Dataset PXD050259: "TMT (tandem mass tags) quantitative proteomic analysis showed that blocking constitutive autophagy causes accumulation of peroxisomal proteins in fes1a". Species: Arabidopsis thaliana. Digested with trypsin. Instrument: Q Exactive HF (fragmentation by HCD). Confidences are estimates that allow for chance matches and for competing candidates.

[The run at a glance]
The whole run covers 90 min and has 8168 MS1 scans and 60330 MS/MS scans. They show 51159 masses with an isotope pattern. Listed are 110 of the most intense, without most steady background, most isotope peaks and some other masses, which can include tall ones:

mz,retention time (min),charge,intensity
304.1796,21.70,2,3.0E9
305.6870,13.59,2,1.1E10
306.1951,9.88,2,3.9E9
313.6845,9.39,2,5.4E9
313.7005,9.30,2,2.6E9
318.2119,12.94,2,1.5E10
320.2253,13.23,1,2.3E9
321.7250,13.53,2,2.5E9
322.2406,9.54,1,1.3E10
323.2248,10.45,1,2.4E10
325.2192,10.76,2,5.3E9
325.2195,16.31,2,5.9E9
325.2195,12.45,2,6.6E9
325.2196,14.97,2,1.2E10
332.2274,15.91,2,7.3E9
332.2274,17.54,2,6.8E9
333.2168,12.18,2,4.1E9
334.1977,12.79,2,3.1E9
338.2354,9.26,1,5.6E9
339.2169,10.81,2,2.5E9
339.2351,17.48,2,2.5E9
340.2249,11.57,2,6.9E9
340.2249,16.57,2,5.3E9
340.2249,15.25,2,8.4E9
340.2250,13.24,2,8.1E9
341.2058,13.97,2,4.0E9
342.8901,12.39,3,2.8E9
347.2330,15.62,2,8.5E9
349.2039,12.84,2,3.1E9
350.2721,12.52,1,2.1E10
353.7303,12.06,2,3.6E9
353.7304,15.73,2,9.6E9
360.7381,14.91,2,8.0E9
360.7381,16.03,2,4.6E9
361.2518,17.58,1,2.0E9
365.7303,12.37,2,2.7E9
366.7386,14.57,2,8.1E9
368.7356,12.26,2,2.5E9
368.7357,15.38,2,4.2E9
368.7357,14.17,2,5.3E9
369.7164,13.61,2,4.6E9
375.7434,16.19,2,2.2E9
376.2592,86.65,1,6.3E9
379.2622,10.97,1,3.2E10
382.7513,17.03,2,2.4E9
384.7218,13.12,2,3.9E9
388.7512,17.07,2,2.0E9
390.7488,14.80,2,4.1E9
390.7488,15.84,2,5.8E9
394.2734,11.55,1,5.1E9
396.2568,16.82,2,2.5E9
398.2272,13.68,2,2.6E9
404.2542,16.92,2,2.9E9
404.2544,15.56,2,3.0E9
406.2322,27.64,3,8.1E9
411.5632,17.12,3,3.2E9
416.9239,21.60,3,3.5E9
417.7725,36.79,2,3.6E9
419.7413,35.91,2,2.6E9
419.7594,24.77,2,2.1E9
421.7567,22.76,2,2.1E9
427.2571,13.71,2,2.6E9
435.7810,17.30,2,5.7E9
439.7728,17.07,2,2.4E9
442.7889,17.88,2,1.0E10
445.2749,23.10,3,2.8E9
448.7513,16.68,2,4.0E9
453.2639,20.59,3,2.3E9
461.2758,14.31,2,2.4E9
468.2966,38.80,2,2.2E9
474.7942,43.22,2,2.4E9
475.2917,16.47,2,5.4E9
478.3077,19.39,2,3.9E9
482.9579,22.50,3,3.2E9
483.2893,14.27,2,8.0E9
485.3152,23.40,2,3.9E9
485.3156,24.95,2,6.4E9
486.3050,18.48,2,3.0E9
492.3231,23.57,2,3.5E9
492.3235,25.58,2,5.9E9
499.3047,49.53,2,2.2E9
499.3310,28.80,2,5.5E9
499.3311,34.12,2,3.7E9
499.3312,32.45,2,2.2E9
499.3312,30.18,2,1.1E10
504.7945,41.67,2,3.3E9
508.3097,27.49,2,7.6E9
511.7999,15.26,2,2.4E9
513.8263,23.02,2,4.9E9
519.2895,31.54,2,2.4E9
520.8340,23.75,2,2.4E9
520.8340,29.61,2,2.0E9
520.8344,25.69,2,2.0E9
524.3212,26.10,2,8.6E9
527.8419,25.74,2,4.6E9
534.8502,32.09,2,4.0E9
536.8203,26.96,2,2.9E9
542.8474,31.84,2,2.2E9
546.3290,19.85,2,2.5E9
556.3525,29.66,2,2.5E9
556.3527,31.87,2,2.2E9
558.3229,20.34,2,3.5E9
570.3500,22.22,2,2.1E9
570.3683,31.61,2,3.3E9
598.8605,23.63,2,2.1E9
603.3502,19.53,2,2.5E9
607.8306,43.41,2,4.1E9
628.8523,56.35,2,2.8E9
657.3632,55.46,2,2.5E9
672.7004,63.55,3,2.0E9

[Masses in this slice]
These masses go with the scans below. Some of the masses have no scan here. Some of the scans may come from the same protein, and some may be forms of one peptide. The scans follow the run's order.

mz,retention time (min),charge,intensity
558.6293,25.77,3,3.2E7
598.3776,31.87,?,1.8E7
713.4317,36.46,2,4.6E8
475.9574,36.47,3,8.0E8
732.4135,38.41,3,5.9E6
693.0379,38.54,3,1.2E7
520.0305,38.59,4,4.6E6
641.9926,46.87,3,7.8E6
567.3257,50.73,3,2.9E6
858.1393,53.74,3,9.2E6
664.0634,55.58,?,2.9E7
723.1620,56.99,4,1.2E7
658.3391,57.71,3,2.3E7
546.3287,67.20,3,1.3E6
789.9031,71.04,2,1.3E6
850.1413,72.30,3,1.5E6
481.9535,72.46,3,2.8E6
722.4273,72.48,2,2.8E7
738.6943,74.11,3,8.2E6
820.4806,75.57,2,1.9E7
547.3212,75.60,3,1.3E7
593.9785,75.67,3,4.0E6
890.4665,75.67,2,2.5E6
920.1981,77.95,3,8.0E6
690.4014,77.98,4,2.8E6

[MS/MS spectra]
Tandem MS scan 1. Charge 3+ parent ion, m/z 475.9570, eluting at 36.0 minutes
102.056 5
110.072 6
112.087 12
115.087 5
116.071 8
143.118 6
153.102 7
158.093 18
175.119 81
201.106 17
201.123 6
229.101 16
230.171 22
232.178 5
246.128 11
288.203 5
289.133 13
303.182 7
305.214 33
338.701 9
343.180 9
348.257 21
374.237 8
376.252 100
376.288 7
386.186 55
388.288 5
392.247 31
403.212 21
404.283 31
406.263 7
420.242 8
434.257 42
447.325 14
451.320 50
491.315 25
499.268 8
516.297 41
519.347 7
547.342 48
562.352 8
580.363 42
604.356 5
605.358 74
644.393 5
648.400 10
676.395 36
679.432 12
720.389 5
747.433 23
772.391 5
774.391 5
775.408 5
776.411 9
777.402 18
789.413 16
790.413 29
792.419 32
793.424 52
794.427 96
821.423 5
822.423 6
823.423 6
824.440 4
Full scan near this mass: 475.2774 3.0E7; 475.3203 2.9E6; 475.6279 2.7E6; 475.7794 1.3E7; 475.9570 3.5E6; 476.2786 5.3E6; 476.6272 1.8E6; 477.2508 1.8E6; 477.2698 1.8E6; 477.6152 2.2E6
Potential peptides: {"(+304.21)-SVNAAVEK(+304.21)": "99%"}
Protein: hypothetical protein (AT9943_LOCUS5034, A0A7G2E565)
Fragment ions: immonium E at 102.056 | cleaved tag at 305.214 | b1 at 392.247 | y1 at 451.320 | b2 at 491.315 | y2-H2O at 562.352 | y2 at 580.363 | b3 at 605.358 | a4 at 648.400 | b4 at 676.395 | y3 at 679.432 | b5 at 747.433

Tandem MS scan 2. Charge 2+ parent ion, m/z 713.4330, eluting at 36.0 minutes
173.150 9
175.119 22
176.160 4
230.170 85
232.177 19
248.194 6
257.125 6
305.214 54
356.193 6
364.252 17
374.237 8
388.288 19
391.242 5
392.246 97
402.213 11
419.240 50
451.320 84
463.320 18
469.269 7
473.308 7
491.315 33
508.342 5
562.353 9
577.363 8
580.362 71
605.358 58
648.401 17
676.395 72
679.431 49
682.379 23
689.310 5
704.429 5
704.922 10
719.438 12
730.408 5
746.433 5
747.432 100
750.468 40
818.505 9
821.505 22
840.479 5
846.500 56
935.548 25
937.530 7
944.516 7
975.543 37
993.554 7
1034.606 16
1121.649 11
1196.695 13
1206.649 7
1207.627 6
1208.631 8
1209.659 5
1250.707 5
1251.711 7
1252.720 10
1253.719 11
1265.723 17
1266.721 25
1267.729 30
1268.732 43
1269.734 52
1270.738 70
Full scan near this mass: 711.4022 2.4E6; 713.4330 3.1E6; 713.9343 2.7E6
The same neutral mass as scan 1, in a different charge state and at about the same time. Recurring here: that scan's b1, b2, b3, b4, b5, y1, y2 and y3.
Potential peptides: {"(+304.21)-SVNAAVEK(+304.21)": "99%"}
Protein: hypothetical protein (AT9943_LOCUS5034, A0A7G2E565)
Fragment ions: internal-NAA at 257.125 | cleaved tag at 305.214 | internal-VNAA at 356.193 | a1 at 364.252 | b1 at 392.246 | y1 at 451.320 | a2 at 463.320 | b2-H2O at 473.308 | b2 at 491.315 | y2-H2O at 562.353 | a3 at 577.363 | y2 at 580.362 | b3 at 605.358 | a4 at 648.401 | b4 at 676.395 | y3 at 679.431 | precursor-H2O^2 at 704.429 | precursor-NH3^2 at 704.922 | a5 at 719.438 | b5-NH3 at 730.408 | b5 at 747.432 | y4 at 750.468 | a6 at 818.505 | y5 at 821.505 | b6 at 846.500 | y6 at 935.548 | b7 at 975.543

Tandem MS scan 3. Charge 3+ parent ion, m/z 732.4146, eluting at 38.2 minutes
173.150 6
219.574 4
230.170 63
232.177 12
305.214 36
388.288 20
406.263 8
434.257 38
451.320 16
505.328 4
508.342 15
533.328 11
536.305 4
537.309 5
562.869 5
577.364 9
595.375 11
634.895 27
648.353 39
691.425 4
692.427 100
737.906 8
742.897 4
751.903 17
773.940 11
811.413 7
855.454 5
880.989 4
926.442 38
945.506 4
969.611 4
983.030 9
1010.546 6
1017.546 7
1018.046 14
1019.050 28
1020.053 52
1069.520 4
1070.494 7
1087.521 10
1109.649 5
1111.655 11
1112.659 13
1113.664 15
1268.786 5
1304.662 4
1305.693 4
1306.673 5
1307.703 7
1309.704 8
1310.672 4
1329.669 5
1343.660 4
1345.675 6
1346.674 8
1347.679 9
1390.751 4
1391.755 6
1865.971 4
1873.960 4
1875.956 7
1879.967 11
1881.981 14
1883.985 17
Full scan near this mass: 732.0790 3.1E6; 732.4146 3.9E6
Potential peptides: {"(+304.21)-EVDYDGSK(+304.21)PSGK(+304.21) with an M+1 precursor": "99%"}
Protein: hypothetical protein (AT9943_LOCUS5034, A0A7G2E565)
Fragment ions: cleaved tag at 305.214 | a1 at 406.263 | b1 at 434.257 | y1 at 451.320 | a2 at 505.328 | y2 at 508.342 | b2 at 533.328 | y5^2 at 562.869 | y3-H2O at 577.364 | y3 at 595.375 | y7^2 at 634.895 | b3 at 648.353 | y4 at 692.427 | b8-H2O^2 at 742.897 | b8^2 at 751.903 | y9^2 at 773.940 | b4 at 811.413 | y11^2 at 880.989 | b5 at 926.442 | b7 at 1070.494 | y7 at 1268.786

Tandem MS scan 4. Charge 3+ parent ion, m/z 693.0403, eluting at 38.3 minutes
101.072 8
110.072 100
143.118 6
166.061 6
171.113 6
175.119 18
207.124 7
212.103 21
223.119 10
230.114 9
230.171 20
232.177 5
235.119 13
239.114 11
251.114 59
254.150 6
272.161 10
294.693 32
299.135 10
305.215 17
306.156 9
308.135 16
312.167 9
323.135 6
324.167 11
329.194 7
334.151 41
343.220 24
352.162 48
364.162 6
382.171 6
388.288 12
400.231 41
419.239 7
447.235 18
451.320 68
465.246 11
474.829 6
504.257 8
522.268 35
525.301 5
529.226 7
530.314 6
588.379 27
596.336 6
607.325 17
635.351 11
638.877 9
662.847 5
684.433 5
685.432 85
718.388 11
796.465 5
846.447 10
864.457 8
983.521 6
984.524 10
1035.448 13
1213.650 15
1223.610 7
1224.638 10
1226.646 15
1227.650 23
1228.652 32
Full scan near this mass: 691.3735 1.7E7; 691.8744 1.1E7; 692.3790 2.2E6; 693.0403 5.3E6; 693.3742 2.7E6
Potential peptides: {"(+42.01)-AHTLGLTQPNSTEPHK(+304.21)": "99%"}
Protein: Leucine aminopeptidase 1 (LAP1, P30184)
Fragment ions: immonium Q at 101.072 | immonium H at 110.072 | internal-LG-CO at 143.118 | internal-LG at 171.113 | internal-PH-CO at 207.124 | internal-PN at 212.103 | a2 at 223.119 | internal-TQ at 230.114 | internal-PH at 235.119 | internal-HT at 239.114 | b2 at 251.114 | internal-TLG-H2O at 254.150 | internal-TLG at 272.161 | y2^2 at 294.693 | internal-PNS at 299.135 | cleaved tag at 305.215 | a3 at 324.167 | b3-H2O at 334.151 | y3^2 at 343.220 | b3 at 352.162 | internal-EPH at 364.162 | b4-H2O at 447.235 | y1 at 451.320 | b4 at 465.246 | b5-H2O at 504.257 | b5 at 522.268 | internal-PNSTE at 529.226 | y2 at 588.379 | y8^2 at 607.325 | b6 at 635.351 | y9-NH3^2 at 662.847 | y3 at 685.432 | b7-H2O at 718.388 | y4-H2O at 796.465 | b8-H2O at 846.447 | b8 at 864.457 | y8 at 1213.650

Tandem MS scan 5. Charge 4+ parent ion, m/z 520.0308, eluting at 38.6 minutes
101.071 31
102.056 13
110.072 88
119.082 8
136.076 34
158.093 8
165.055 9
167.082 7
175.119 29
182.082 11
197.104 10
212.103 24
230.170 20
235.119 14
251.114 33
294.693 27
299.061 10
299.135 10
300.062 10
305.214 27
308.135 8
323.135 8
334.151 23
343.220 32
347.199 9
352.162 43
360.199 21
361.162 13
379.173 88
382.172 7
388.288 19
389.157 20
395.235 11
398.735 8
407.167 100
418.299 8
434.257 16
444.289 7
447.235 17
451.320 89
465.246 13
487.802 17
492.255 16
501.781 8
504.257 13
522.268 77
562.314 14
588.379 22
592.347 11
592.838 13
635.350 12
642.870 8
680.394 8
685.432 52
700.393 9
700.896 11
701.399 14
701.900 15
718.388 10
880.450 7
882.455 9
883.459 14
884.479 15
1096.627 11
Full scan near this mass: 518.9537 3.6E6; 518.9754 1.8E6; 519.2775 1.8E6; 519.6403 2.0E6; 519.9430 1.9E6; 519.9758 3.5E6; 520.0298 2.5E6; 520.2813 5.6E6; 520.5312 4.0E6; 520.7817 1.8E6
The same neutral mass as scan 4, in a different charge state and at about the same time. Recurring here: scan 4's b4, b5, b6, y1, y2, y2^2, y3 and y3^2.
Potential peptides: {"(+42.01)-AHTLGLTQPNSTEPHK(+304.21)": "99%"}
Protein: Leucine aminopeptidase 1 (LAP1, P30184)
Fragment ions: immonium Q at 101.071 | immonium E at 102.056 | immonium H at 110.072 | internal-PN at 212.103 | internal-PH at 235.119 | b2 at 251.114 | y2^2 at 294.693 | internal-PNS at 299.135 | cleaved tag at 305.214 | b3-H2O at 334.151 | y3^2 at 343.220 | b3 at 352.162 | y4-H2O^2 at 398.735 | b4-H2O at 447.235 | y1 at 451.320 | b4 at 465.246 | y6^2 at 501.781 | b5-H2O at 504.257 | b5 at 522.268 | y2 at 588.379 | b6 at 635.350 | y3 at 685.432 | b7-H2O at 718.388

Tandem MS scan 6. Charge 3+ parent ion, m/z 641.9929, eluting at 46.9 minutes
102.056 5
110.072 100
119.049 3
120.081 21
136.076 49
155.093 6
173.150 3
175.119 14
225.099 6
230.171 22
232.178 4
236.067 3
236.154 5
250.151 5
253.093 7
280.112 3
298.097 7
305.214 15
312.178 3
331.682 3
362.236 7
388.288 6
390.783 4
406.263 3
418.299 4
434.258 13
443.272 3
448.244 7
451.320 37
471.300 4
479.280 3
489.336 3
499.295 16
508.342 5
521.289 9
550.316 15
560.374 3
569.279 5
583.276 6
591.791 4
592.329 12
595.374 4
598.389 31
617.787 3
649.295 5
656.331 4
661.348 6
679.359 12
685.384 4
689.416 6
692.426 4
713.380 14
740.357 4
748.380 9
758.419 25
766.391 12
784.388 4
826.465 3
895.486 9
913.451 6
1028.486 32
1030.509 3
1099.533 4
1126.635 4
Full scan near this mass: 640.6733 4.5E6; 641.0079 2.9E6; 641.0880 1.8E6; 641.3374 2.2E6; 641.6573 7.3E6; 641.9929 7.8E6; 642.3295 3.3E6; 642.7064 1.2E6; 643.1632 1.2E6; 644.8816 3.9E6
Potential peptides: {"(+304.21)-ESASSFDHC(+57.02)FK(+304.21) with an M+1 precursor": "99%"}
Protein: Diaminopimelate decarboxylase 2, chloroplastic (LYSA2, Q94A94)
Fragment ions: immonium E at 102.056 | immonium H at 110.072 | immonium F at 120.081 | internal-DH-CO at 225.099 | internal-DH at 253.093 | internal-HC(+57.02) at 298.097 | cleaved tag at 305.214 | a1 at 406.263 | b1 at 434.258 | y4^2 at 448.244 | y1 at 451.320 | b2 at 521.289 | b8^2 at 583.276 | b3 at 592.329 | y2 at 598.389 | b4-H2O at 661.348 | b4 at 679.359 | b5-H2O at 748.380 | y3 at 758.419 | b5 at 766.391 | y4 at 895.486 | b6 at 913.451 | b7 at 1028.486

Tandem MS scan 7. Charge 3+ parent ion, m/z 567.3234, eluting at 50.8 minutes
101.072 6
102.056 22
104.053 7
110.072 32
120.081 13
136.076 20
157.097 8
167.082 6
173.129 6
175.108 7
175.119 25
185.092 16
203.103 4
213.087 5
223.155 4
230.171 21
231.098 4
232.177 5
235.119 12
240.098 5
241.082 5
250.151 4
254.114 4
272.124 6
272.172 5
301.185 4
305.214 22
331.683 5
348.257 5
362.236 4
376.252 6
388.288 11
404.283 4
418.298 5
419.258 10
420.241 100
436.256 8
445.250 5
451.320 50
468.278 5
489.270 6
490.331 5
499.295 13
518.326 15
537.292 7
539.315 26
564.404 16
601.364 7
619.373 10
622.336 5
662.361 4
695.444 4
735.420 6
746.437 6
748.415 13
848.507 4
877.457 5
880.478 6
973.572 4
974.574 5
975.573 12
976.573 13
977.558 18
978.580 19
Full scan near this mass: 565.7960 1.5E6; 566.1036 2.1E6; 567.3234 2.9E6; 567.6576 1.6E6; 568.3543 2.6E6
Potential peptides: {"(+304.21)-GGVTEEQMLK(+304.21)": "99%"}
Protein: Anthranilate phosphoribosyltransferase (At1g70570, F4I5H7)
Fragment ions: immonium Q at 101.072 | immonium E at 102.056 | immonium M at 104.053 | cleaved tag at 305.214 | b1 at 362.236 | b2 at 419.258 | y1 at 451.320 | a3 at 490.331 | b3 at 518.326 | y2 at 564.404 | b4-H2O at 601.364 | b4 at 619.373 | y3 at 695.444 | b5 at 748.415 | b6 at 877.457

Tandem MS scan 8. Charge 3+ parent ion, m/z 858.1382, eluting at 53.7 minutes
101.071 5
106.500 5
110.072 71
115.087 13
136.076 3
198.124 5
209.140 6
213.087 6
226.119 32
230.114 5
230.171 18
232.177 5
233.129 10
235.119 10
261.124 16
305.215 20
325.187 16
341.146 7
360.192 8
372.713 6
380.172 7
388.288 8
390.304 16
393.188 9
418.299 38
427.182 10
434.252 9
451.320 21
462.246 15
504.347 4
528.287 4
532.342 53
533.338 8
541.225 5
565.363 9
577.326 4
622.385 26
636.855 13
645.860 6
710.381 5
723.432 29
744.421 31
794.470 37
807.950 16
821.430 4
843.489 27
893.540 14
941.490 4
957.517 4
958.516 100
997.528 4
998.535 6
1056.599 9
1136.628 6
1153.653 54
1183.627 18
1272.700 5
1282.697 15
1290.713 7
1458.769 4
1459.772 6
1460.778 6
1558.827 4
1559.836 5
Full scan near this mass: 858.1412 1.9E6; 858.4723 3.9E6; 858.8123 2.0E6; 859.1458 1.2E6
Potential peptides: {"(+304.21)-INPDVDPQVHPYVATGNK(+304.21)": "99%"}
Protein: Diaminopimelate decarboxylase 2, chloroplastic (LYSA2, Q94A94) (or a close relative)
Fragment ions: immonium Q at 101.071 | immonium H at 110.072 | immonium Y at 136.076 | internal-PQ-CO at 198.124 | internal-PD at 213.087 | internal-PQ at 226.119 | internal-ATG at 230.114 | internal-PY-CO at 233.129 | internal-HP at 235.119 | internal-PY at 261.124 | cleaved tag at 305.215 | internal-PQV at 325.187 | internal-DPQ at 341.146 | internal-PYV at 360.192 | a1 at 390.304 | b1 at 418.299 | internal-PDVD at 427.182 | y1 at 451.320 | internal-PQVH at 462.246 | a2 at 504.347 | b2 at 532.342 | y2 at 565.363 | y8^2 at 577.326 | y3 at 622.385 | y9-H2O^2 at 636.855 | y9^2 at 645.860 | b10^2 at 710.381 | y4 at 723.432 | b4 at 744.421 | y5 at 794.470 | y12^2 at 807.950 | b5 at 843.489 | y6 at 893.540 | b6-NH3 at 941.490 | b6 at 958.516 | y7 at 1056.599 | y8-NH3 at 1136.628 | y8 at 1153.653 | b8 at 1183.627 | y9-H2O at 1272.700 | b9 at 1282.697 | y9 at 1290.713

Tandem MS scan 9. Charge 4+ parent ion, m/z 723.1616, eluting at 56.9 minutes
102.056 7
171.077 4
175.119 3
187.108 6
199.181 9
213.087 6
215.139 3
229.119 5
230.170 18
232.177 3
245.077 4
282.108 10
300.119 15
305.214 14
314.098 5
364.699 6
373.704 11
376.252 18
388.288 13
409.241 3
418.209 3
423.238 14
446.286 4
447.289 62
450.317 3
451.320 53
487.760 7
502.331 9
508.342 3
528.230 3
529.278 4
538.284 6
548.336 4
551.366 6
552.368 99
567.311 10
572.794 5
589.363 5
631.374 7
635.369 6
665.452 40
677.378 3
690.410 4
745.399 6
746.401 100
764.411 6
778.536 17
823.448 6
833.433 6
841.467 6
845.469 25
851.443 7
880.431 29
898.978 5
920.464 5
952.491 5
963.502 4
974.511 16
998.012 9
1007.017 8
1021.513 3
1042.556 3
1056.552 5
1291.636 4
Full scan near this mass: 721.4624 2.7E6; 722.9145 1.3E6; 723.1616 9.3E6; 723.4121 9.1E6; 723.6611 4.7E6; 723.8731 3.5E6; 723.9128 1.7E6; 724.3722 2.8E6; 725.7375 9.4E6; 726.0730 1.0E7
Potential peptides: {"(+304.21)-AAPSDVETSSK(+304.21)DESVLITK(+304.21)": "99%"}
Protein: peptidylprolyl isomerase (AN1_LOCUS9475, A0A654EXL8)
Fragment ions: immonium E at 102.056 | internal-SV at 187.108 | internal-IT at 215.139 | internal-VE at 229.119 | internal-DE at 245.077 | internal-PSD-H2O at 282.108 | internal-PSD at 300.119 | cleaved tag at 305.214 | b1 at 376.252 | b2 at 447.289 | y1 at 451.320 | internal-PSDVE at 528.230 | internal-K(+304.21)D at 548.336 | y2 at 552.368 | b4 at 631.374 | internal-SK(+304.21)D at 635.369 | y3 at 665.452 | internal-K(+304.21)DE at 677.378 | b5 at 746.401 | internal-SK(+304.21)DE at 764.411 | y4 at 778.536 | b11^2 at 841.467 | b6 at 845.469 | b12^2 at 898.978 | b13^2 at 963.502 | b7 at 974.511 | b14-H2O^2 at 998.012 | b14^2 at 1007.017 | b15^2 at 1056.552

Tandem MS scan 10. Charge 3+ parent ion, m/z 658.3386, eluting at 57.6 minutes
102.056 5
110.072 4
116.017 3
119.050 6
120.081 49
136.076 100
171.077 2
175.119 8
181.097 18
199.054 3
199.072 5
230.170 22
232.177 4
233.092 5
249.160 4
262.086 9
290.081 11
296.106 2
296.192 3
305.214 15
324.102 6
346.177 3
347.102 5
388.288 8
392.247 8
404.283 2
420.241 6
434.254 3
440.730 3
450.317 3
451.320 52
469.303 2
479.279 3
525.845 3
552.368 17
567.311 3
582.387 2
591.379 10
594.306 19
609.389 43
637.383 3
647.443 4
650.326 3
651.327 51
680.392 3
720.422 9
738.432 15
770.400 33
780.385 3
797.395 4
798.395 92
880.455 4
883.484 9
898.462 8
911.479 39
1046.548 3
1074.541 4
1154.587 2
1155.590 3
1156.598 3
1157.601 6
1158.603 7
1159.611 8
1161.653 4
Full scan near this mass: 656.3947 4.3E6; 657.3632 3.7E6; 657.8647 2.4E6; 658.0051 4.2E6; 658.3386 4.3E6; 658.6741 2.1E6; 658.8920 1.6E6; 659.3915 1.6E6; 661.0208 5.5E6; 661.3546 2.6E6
Potential peptides: {"(+304.21)-SSDGFLYC(+57.02)EGTK(+304.21) with an M+1 precursor": "99%"}
Protein: Diaminopimelate decarboxylase 2, chloroplastic (LYSA2, Q94A94) (or a close relative)
Fragment ions: immonium E at 102.056 | immonium F at 120.081 | immonium Y at 136.076 | internal-C(+57.02)E-CO at 262.086 | internal-C(+57.02)E at 290.081 | internal-YC(+57.02)-CO at 296.106 | y3-H2O^2 at 296.192 | cleaved tag at 305.214 | internal-YC(+57.02) at 324.102 | internal-C(+57.02)EG at 347.102 | b1 at 392.247 | y5-H2O^2 at 440.730 | y1 at 451.320 | b2 at 479.279 | y2 at 552.368 | y3-H2O at 591.379 | b3 at 594.306 | y3 at 609.389 | b4 at 651.327 | y4-H2O at 720.422 | y4 at 738.432 | a5 at 770.400 | b5-H2O at 780.385 | b5 at 798.395 | y5-H2O at 880.455 | a6 at 883.484 | y5 at 898.462 | b6 at 911.479 | a7 at 1046.548 | b7 at 1074.541 | y7-H2O at 1156.598 | y7-H2O iso1 at 1157.601 | y7-H2O iso2 at 1158.603 | y7-H2O iso3 at 1159.611

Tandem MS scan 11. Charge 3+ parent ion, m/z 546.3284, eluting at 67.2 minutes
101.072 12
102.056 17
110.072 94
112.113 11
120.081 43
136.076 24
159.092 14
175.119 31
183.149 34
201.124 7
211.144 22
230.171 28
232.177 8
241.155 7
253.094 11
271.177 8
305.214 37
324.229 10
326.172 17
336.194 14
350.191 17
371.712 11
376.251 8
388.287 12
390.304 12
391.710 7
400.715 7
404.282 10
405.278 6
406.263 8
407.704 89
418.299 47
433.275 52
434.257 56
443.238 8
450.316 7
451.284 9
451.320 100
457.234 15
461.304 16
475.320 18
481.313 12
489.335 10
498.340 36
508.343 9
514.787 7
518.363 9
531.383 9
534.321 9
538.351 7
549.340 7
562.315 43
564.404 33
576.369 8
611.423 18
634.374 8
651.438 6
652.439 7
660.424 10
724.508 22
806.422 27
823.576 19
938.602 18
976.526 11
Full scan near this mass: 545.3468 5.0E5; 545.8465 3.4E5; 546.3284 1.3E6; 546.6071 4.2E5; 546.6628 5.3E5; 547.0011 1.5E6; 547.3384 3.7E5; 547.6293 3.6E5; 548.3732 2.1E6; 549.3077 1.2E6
Potential peptides: {"(+304.21)-EQHDVLLPLIR": "99%"}
Protein: hypothetical protein (AT9943_LOCUS4640, A0A7G2E431)
Fragment ions: immonium Q at 101.072 | immonium E at 102.056 | immonium H at 110.072 | y1 at 175.119 | y2-NH3 at 271.177 | cleaved tag at 305.214 | internal-LLP at 324.229 | b3^2 at 350.191 | a1 at 406.263 | b4^2 at 407.704 | b1 at 434.257 | b5^2 at 457.234 | y4-NH3 at 481.313 | y4 at 498.340 | a2 at 534.321 | b2 at 562.315 | y5 at 611.423 | y6 at 724.508 | y7 at 823.576 | y8 at 938.602

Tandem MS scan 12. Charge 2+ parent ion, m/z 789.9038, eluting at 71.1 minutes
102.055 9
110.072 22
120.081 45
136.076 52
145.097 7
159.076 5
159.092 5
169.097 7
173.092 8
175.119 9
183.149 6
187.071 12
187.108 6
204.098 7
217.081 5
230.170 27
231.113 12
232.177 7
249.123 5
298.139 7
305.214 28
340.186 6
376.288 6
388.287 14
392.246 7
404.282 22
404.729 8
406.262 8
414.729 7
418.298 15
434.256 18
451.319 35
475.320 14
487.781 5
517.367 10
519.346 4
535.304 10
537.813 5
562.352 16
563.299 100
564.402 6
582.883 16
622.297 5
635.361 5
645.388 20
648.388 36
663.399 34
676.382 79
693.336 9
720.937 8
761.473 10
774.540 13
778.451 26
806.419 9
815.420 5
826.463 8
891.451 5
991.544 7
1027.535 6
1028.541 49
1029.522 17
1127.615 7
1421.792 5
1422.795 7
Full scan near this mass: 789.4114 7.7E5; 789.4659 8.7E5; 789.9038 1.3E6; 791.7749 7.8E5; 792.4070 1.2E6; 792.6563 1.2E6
Potential peptides: {"(+304.21)-VASTYSDVFTAN": "99%"}
Protein: Leucine aminopeptidase 1 (LAP1, P30184)
Fragment ions: immonium F at 120.081 | immonium Y at 136.076 | y2-NH3 at 187.071 | y2 at 204.098 | cleaved tag at 305.214 | a1 at 376.288 | b1 at 404.282 | b2 at 475.320 | b3 at 562.352 | b4-H2O at 645.388 | b4 at 663.399 | b5 at 826.463

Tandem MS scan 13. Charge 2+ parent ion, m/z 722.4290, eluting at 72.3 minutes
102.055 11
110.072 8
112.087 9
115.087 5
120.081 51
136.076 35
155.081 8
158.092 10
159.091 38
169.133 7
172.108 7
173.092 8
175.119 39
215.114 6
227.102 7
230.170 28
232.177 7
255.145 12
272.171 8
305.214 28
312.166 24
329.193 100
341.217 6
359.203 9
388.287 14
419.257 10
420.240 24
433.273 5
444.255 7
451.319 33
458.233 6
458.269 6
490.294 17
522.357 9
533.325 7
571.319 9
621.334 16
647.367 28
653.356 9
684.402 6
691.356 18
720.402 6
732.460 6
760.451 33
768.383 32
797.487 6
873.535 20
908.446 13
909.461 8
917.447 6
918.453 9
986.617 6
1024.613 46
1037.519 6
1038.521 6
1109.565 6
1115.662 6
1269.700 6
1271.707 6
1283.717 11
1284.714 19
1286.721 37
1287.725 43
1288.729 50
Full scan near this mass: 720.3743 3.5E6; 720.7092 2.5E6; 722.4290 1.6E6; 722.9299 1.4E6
Potential peptides: {"(+304.21)-DLNLIIEPGR": "99%"}
Protein: Diaminopimelate decarboxylase 2, chloroplastic (LYSA2, Q94A94) (or a close relative)
Fragment ions: immonium E at 102.055 | immonium R-NH3 at 112.087 | y1-NH3 at 158.092 | y1 at 175.119 | y2-NH3 at 215.114 | cleaved tag at 305.214 | y3-NH3 at 312.166 | y3 at 329.193 | internal-LNL at 341.217 | b1 at 420.240 | y4 at 458.233 | b2 at 533.325 | y5 at 571.319 | b3 at 647.367 | y6 at 684.402 | a4 at 732.460 | b4 at 760.451 | y7 at 797.487 | b5 at 873.535 | b6 at 986.617 | y9 at 1024.613 | b7 at 1115.662

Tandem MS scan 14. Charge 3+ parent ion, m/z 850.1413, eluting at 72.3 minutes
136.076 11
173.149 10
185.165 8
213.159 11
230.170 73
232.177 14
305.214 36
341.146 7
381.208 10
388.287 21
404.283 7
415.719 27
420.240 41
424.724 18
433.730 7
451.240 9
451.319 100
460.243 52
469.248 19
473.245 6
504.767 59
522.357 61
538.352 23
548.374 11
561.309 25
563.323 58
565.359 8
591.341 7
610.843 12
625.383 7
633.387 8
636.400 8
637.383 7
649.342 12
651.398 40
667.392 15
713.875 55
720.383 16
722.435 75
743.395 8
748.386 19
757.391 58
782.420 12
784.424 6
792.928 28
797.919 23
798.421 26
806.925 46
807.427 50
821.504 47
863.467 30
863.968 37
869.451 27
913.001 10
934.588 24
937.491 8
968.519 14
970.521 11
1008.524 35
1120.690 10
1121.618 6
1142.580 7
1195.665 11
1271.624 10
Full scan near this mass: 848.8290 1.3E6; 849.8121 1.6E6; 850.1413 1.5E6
Potential peptides: {"(+304.21)-ASQSTSAAIVLASSVSDESK(+304.21) with an M+2 precursor": "90%"}
Protein: Leucine aminopeptidase 1 (LAP1, P30184)
Fragment ions: cleaved tag at 305.214 | y1 at 451.319 | y2 at 538.352 | b3 at 591.341 | y3 at 667.392 | y4 at 782.420 | y5 at 869.451 | b7 at 937.491 | y6 at 968.519 | b8 at 1008.524 | b9 at 1121.618 | y8 at 1142.580

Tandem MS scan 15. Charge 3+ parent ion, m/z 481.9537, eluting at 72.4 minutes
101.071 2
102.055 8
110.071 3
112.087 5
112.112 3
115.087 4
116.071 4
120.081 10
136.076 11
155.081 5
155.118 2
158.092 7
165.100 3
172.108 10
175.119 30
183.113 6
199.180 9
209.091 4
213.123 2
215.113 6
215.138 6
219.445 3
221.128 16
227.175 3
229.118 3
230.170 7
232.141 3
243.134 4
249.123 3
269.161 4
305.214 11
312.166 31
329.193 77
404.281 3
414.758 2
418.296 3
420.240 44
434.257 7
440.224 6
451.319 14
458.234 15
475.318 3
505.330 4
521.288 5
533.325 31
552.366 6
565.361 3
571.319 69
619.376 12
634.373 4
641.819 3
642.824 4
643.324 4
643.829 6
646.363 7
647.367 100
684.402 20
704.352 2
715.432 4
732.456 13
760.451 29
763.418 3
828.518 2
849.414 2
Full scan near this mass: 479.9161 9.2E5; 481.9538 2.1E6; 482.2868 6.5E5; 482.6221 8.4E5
Same neutral mass as scan 13, in a different charge state and at about the same time. Shared peaks include scan 13's b2, b3, b4, y1, y3, y4, y5 and y6.
Potential peptides: {"(+304.21)-DLNLIIEPGR": "99%"}
Protein: Diaminopimelate decarboxylase 2, chloroplastic (LYSA2, Q94A94) (or a close relative)
Fragment ions: immonium E at 102.055 | immonium R-NH3 at 112.087 | internal-PG at 155.081 | y1-NH3 at 158.092 | y3^2 at 165.100 | y1 at 175.119 | internal-LI-CO at 199.180 | y2-NH3 at 215.113 | internal-IE-CO at 215.138 | internal-LI at 227.175 | y2 at 232.141 | internal-IE at 243.134 | cleaved tag at 305.214 | y3-NH3 at 312.166 | y3 at 329.193 | b1 at 420.240 | y4-H2O at 440.224 | y4 at 458.234 | a2 at 505.330 | b2 at 533.325 | y5 at 571.319 | a3 at 619.376 | b3 at 647.367 | y6 at 684.402 | a4 at 732.456 | b4 at 760.451

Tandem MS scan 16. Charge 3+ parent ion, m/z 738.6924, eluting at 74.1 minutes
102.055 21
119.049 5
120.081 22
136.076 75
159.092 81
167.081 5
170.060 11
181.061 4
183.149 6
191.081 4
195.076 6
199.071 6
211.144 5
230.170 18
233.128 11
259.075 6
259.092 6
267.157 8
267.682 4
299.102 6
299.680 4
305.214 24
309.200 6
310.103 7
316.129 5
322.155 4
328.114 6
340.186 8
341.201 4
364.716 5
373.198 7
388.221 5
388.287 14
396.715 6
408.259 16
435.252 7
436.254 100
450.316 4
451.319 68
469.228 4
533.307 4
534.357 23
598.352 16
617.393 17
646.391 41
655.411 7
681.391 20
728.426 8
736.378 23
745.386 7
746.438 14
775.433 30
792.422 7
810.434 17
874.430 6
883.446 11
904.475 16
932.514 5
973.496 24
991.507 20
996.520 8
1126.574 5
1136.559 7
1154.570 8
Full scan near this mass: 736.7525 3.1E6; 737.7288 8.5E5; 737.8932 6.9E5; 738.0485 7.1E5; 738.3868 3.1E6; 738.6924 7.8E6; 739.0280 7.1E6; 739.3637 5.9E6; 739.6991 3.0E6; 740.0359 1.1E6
Potential peptides: {"(+304.21)-MPLEESYWEM(+15.99)M(+15.99)K(+304.21)": "90%"}
Protein: Leucine aminopeptidase 1 (LAP1, P30184)
Fragment ions: immonium E at 102.055 | immonium Y at 136.076 | immonium W at 159.092 | internal-PL-CO at 183.149 | internal-PL at 211.144 | internal-EE at 259.092 | y2-CH4SO^2 at 267.682 | y2^2 at 299.680 | cleaved tag at 305.214 | internal-WE at 316.129 | internal-PLE at 340.186 | y3-CH4SO^2 at 341.201 | y3^2 at 373.198 | a1 at 408.259 | b1 at 436.254 | y1 at 451.319 | internal-PLEE at 469.228 | b2 at 533.307 | y2-CH4SO at 534.357 | y2 at 598.352 | b3 at 646.391 | y3-CH4SO at 681.391 | y3 at 745.386 | b4 at 775.433 | y4-CH4SO at 810.434 | y4 at 874.430 | b5 at 904.475 | b6-H2O at 973.496 | b6 at 991.507 | a7 at 1126.574 | b7-H2O at 1136.559 | b7 at 1154.570

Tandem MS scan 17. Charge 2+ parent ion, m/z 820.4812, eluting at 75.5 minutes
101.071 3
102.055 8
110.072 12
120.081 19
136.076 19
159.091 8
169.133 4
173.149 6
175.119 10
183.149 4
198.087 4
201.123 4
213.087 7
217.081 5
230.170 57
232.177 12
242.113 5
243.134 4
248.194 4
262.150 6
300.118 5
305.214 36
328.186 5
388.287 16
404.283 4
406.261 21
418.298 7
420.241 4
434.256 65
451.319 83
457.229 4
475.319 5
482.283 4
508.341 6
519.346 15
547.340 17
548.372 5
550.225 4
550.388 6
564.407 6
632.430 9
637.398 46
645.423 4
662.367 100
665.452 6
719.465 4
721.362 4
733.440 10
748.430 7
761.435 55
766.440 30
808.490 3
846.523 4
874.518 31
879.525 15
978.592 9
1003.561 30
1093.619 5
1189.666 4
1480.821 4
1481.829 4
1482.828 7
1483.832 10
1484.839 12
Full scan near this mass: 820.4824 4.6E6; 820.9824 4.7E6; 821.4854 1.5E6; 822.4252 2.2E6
Potential peptides: {"(+304.21)-EIDVIEWK(+304.21)": "99%"}
Protein: Leucine aminopeptidase 1 (LAP1, P30184)
Fragment ions: immonium E at 102.055 | immonium W at 159.091 | internal-IE at 243.134 | cleaved tag at 305.214 | internal-IDV at 328.186 | a1 at 406.261 | b1 at 434.256 | y1 at 451.319 | internal-DVIE at 457.229 | a2 at 519.346 | b2 at 547.340 | y2 at 637.398 | b3 at 662.367 | a4 at 733.440 | y3-H2O at 748.430 | b4 at 761.435 | y3 at 766.440 | a5 at 846.523 | b5 at 874.518 | y4 at 879.525 | y5 at 978.592 | b6 at 1003.561 | y6 at 1093.619

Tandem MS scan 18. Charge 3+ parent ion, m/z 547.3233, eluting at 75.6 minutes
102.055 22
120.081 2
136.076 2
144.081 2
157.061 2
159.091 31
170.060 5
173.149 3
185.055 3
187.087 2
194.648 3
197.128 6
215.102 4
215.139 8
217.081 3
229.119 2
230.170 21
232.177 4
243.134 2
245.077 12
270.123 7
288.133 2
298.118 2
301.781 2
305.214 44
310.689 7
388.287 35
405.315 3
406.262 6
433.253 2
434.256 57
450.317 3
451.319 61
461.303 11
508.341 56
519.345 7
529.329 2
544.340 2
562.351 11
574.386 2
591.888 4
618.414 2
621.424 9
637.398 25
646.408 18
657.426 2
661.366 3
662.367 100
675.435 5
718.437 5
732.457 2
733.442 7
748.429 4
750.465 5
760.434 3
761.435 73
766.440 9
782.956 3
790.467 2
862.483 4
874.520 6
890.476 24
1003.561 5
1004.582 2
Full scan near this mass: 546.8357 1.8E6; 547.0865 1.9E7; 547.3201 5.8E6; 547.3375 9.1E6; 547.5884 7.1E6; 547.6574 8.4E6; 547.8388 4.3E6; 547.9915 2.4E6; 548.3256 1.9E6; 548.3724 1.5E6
Same neutral mass as scan 17, at another charge and at about the same time. The peaks in common include scan 17's b1, b3, b4, b5, b6, y1, y2 and y3.
Potential peptides: {"(+304.21)-EIDVIEWK(+304.21)": "99%"}
Protein: Leucine aminopeptidase 1 (LAP1, P30184)
Fragment ions: immonium E at 102.055 | immonium W at 159.091 | internal-DV at 215.102 | internal-IE-CO at 215.139 | internal-ID at 229.119 | internal-IE at 243.134 | cleaved tag at 305.214 | y2-NH3^2 at 310.689 | a1 at 406.262 | b1 at 434.256 | y1 at 451.319 | a2 at 519.345 | b2-H2O at 529.329 | y2 at 637.398 | b3 at 662.367 | a4 at 733.442 | y3-H2O at 748.429 | b4 at 761.435 | y3 at 766.440 | b5 at 874.520 | b6 at 1003.561
Apparently also in the isolation window: (+304.21)-ELVDELK(+304.21)EIGK(+304.21) (4+, m/z 547.09): y2 at 508.341 | y3 at 621.424 | b3 at 646.408 | y4 at 750.465 | b5 at 890.476

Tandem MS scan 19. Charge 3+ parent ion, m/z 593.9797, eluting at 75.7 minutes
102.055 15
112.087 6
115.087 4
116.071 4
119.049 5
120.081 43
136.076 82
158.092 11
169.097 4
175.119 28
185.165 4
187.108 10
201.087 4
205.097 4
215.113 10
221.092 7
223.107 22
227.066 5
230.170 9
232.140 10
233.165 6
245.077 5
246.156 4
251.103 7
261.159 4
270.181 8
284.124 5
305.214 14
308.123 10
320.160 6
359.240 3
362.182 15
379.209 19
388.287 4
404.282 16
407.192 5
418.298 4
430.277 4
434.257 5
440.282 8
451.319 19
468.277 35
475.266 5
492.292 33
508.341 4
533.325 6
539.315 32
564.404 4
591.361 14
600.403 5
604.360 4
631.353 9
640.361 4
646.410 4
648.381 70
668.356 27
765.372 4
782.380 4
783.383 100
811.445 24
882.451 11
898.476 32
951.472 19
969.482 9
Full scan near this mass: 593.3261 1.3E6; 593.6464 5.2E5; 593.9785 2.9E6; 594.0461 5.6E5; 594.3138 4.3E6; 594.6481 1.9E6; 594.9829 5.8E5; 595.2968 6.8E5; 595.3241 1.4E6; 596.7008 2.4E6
Potential peptides: {"(+304.21)-YAEDVSYGVIFGR": "99%"}
Protein: Leucine aminopeptidase 1 (LAP1, P30184)
Fragment ions: immonium E at 102.055 | immonium R-NH3 at 112.087 | immonium F at 120.081 | immonium Y at 136.076 | y1-NH3 at 158.092 | internal-VS-H2O at 169.097 | y1 at 175.119 | internal-VS at 187.108 | internal-AE at 201.087 | internal-FG at 205.097 | y2-NH3 at 215.113 | internal-YG at 221.092 | internal-SY-CO at 223.107 | internal-ED-H2O at 227.066 | y2 at 232.140 | internal-IF-CO at 233.165 | internal-ED at 245.077 | internal-SY at 251.103 | internal-IF at 261.159 | internal-GVI at 270.181 | cleaved tag at 305.214 | internal-SYG at 308.123 | internal-YGV at 320.160 | y3-NH3 at 362.182 | y3 at 379.209 | internal-VSYG at 407.192 | a1 at 440.282 | b1 at 468.277 | y4-NH3 at 475.266 | y4 at 492.292 | b2 at 539.315 | y5 at 591.361 | y6-NH3 at 631.353 | a3 at 640.361 | y6 at 648.381 | b3 at 668.356 | b4-H2O at 765.372 | b4 at 783.383 | y7 at 811.445 | b5 at 882.451 | y8 at 898.476 | b6-H2O at 951.472 | b6 at 969.482

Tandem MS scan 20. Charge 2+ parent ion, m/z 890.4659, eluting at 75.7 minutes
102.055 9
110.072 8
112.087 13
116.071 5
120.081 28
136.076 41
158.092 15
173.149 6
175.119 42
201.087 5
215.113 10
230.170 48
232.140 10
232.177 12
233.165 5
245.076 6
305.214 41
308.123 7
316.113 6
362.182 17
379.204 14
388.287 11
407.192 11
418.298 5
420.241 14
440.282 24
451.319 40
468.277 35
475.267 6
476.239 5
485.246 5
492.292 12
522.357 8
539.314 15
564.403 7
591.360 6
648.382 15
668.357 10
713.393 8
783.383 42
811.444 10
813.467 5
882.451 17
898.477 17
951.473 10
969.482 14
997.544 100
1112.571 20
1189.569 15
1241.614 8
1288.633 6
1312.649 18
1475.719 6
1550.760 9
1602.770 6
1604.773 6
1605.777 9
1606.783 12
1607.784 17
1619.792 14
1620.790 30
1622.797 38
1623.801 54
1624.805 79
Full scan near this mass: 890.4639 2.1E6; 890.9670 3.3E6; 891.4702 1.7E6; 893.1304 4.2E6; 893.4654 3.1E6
Same neutral mass as scan 19, in a different charge state and at about the same time. Recurring here: scan 19's y1, y2, y3, y4, y5, y6, y7 and y8.
Potential peptides: {"(+304.21)-YAEDVSYGVIFGR": "99%"}
Protein: Leucine aminopeptidase 1 (LAP1, P30184)
Fragment ions: immonium E at 102.055 | immonium R-NH3 at 112.087 | immonium F at 120.081 | immonium Y at 136.076 | y1-NH3 at 158.092 | y1 at 175.119 | internal-AE at 201.087 | y2-NH3 at 215.113 | y2 at 232.140 | internal-ED at 245.076 | cleaved tag at 305.214 | internal-SYG at 308.123 | internal-AED at 316.113 | y3-NH3 at 362.182 | y3 at 379.204 | internal-VSYG at 407.192 | a1 at 440.282 | b1 at 468.277 | y4-NH3 at 475.267 | y4 at 492.292 | b2 at 539.314 | y5 at 591.360 | y6 at 648.382 | b3 at 668.357 | b4 at 783.383 | y7 at 811.444 | b5 at 882.451 | y8 at 898.477 | b6-H2O at 951.473 | b6 at 969.482 | y9 at 997.544 | y10 at 1112.571 | b8 at 1189.569 | y11 at 1241.614 | b9 at 1288.633 | y12 at 1312.649

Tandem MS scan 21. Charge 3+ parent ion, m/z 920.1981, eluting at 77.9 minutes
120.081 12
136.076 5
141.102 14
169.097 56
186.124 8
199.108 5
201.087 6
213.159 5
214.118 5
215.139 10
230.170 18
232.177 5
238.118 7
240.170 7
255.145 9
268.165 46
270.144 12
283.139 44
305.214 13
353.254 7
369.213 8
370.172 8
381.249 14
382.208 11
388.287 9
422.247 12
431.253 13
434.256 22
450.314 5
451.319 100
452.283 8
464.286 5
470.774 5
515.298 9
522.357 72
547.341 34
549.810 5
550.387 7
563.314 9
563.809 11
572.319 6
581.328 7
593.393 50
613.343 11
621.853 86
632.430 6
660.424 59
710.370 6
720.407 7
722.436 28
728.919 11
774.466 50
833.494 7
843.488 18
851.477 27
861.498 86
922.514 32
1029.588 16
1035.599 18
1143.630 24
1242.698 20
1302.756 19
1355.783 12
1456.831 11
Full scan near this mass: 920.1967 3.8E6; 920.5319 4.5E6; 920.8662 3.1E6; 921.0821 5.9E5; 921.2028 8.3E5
Potential peptides: {"(+304.21)-ELINSPANVLTPAVLAEEAAK(+304.21)": "99%"}
Protein: Leucine aminopeptidase 1 (LAP1, P30184)
Fragment ions: internal-PA-CO at 141.102 | internal-PA at 169.097 | internal-NV-CO at 186.124 | internal-TP at 199.108 | internal-AE at 201.087 | internal-VL at 213.159 | internal-NV at 214.118 | internal-LT at 215.139 | internal-PAV at 268.165 | internal-TPA at 270.144 | internal-PAN at 283.139 | cleaved tag at 305.214 | internal-TPAV at 369.213 | internal-NSPA at 370.172 | internal-PAVL at 381.249 | internal-PANV at 382.208 | b1 at 434.256 | y1 at 451.319 | internal-PAVLA at 452.283 | y2 at 522.357 | b2 at 547.341 | internal-PAVLAE at 581.328 | y3 at 593.393 | a3 at 632.430 | b3 at 660.424 | y4 at 722.436 | b4 at 774.466 | b5-H2O at 843.488 | y5 at 851.477 | b5 at 861.498 | y6 at 922.514 | b7 at 1029.588 | y7 at 1035.599 | b8 at 1143.630 | b9 at 1242.698 | y10 at 1302.756 | b10 at 1355.783 | b11 at 1456.831

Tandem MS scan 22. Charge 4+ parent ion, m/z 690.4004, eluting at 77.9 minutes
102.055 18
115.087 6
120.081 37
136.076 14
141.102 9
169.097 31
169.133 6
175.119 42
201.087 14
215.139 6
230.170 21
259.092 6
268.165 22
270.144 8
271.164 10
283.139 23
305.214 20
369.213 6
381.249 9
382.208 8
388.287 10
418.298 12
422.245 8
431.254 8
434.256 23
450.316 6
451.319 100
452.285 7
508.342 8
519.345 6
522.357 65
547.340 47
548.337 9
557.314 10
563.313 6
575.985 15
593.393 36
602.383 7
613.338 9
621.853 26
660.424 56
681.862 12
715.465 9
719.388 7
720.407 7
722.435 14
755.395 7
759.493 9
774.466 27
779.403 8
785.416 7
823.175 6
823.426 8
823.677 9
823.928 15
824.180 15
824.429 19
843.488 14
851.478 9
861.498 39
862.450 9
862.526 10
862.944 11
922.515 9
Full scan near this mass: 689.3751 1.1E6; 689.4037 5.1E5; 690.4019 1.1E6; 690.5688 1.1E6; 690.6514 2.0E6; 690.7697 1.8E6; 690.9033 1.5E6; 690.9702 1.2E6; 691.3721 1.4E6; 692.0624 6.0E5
The same neutral mass as scan 21, in a different charge state and at about the same time. The peaks in common include scan 21's b4, b5, y1, y2, y3, y4, y5 and y6.
Potential peptides: {"(+304.21)-ELINSPANVLTPAVLAEEAAK(+304.21)": "99%"}
Protein: Leucine aminopeptidase 1 (LAP1, P30184)
Fragment ions: immonium E at 102.055 | internal-PA-CO at 141.102 | internal-PA at 169.097 | internal-AE at 201.087 | internal-LT at 215.139 | internal-EE at 259.092 | internal-PAV at 268.165 | internal-TPA at 270.144 | internal-PAN at 283.139 | cleaved tag at 305.214 | internal-TPAV at 369.213 | internal-PAVL at 381.249 | internal-PANV at 382.208 | b1 at 434.256 | y1 at 451.319 | internal-PAVLA at 452.285 | a2 at 519.345 | y2 at 522.357 | b2 at 547.340 | y3 at 593.393 | b3 at 660.424 | y4 at 722.435 | b4 at 774.466 | b5-H2O at 843.488 | y5 at 851.478 | b5 at 861.498 | y6 at 922.515

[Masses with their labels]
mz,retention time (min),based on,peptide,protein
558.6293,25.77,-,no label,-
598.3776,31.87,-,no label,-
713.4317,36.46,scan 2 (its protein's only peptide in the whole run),(+304.21)-SVNAAVEK(+304.21),hypothetical protein (A0A7G2E565) (rests on one peptide)
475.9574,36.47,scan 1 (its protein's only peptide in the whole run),(+304.21)-SVNAAVEK(+304.21),hypothetical protein (A0A7G2E565) (rests on one peptide)
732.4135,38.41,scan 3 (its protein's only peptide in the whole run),(+304.21)-EVDYDGSK(+304.21)PSGK(+304.21) with an M+1 precursor,hypothetical protein (A0A7G2E565) (rests on one peptide)
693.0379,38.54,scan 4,(+42.01)-AHTLGLTQPNSTEPHK(+304.21),LAP1
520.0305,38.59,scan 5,(+42.01)-AHTLGLTQPNSTEPHK(+304.21),LAP1
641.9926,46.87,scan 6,(+304.21)-ESASSFDHC(+57.02)FK(+304.21) with an M+1 precursor,LYSA2
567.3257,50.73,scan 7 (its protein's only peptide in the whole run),(+304.21)-GGVTEEQMLK(+304.21),Anthranilate phosphoribosyltransferase (F4I5H7) (rests on one peptide)
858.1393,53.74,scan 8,(+304.21)-INPDVDPQVHPYVATGNK(+304.21),LYSA2 (or a close relative)
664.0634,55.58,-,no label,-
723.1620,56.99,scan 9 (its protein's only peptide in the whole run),(+304.21)-AAPSDVETSSK(+304.21)DESVLITK(+304.21),peptidylprolyl isomerase (A0A654EXL8) (rests on one peptide)
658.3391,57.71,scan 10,(+304.21)-SSDGFLYC(+57.02)EGTK(+304.21) with an M+1 precursor,LYSA2 (or a close relative)
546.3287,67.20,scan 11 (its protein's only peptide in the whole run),(+304.21)-EQHDVLLPLIR,hypothetical protein (A0A7G2E431) (rests on one peptide)
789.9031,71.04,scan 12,(+304.21)-VASTYSDVFTAN,LAP1
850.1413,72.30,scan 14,(+304.21)-ASQSTSAAIVLASSVSDESK(+304.21) with an M+2 precursor,LAP1
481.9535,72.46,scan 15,(+304.21)-DLNLIIEPGR,LYSA2 (or a close relative)
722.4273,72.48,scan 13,(+304.21)-DLNLIIEPGR,LYSA2 (or a close relative)
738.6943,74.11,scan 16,(+304.21)-MPLEESYWEM(+15.99)M(+15.99)K(+304.21),LAP1
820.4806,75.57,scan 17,(+304.21)-EIDVIEWK(+304.21),LAP1
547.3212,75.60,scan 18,(+304.21)-EIDVIEWK(+304.21),LAP1
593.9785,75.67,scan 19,(+304.21)-YAEDVSYGVIFGR,LAP1
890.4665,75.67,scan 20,(+304.21)-YAEDVSYGVIFGR,LAP1
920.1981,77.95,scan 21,(+304.21)-ELINSPANVLTPAVLAEEAAK(+304.21),LAP1
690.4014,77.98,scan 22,(+304.21)-ELINSPANVLTPAVLAEEAAK(+304.21),LAP1

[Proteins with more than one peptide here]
- Scans 1, 2 and 3: 2 peptides of hypothetical protein (AT9943_LOCUS5034, A0A7G2E565). These scans cover residues 149-156 and 337-348 of its 439 residues.
- Scans 4, 5, 12, 14, 16, 17, 18, 19, 20, 21 and 22: 7 peptides of Leucine aminopeptidase 1 (LAP1, P30184). These scans cover residues 2-17, 24-31, 125-144, 194-239 and 441-452 of its 520 residues.
- Scans 6, 8, 10, 13 and 15: 4 peptides of Diaminopimelate decarboxylase 2, chloroplastic (LYSA2, Q94A94). These scans cover residues 63-73, 75-86, 219-236 and 339-348 of its 489 residues. 3 of the peptides could also come from a close relative.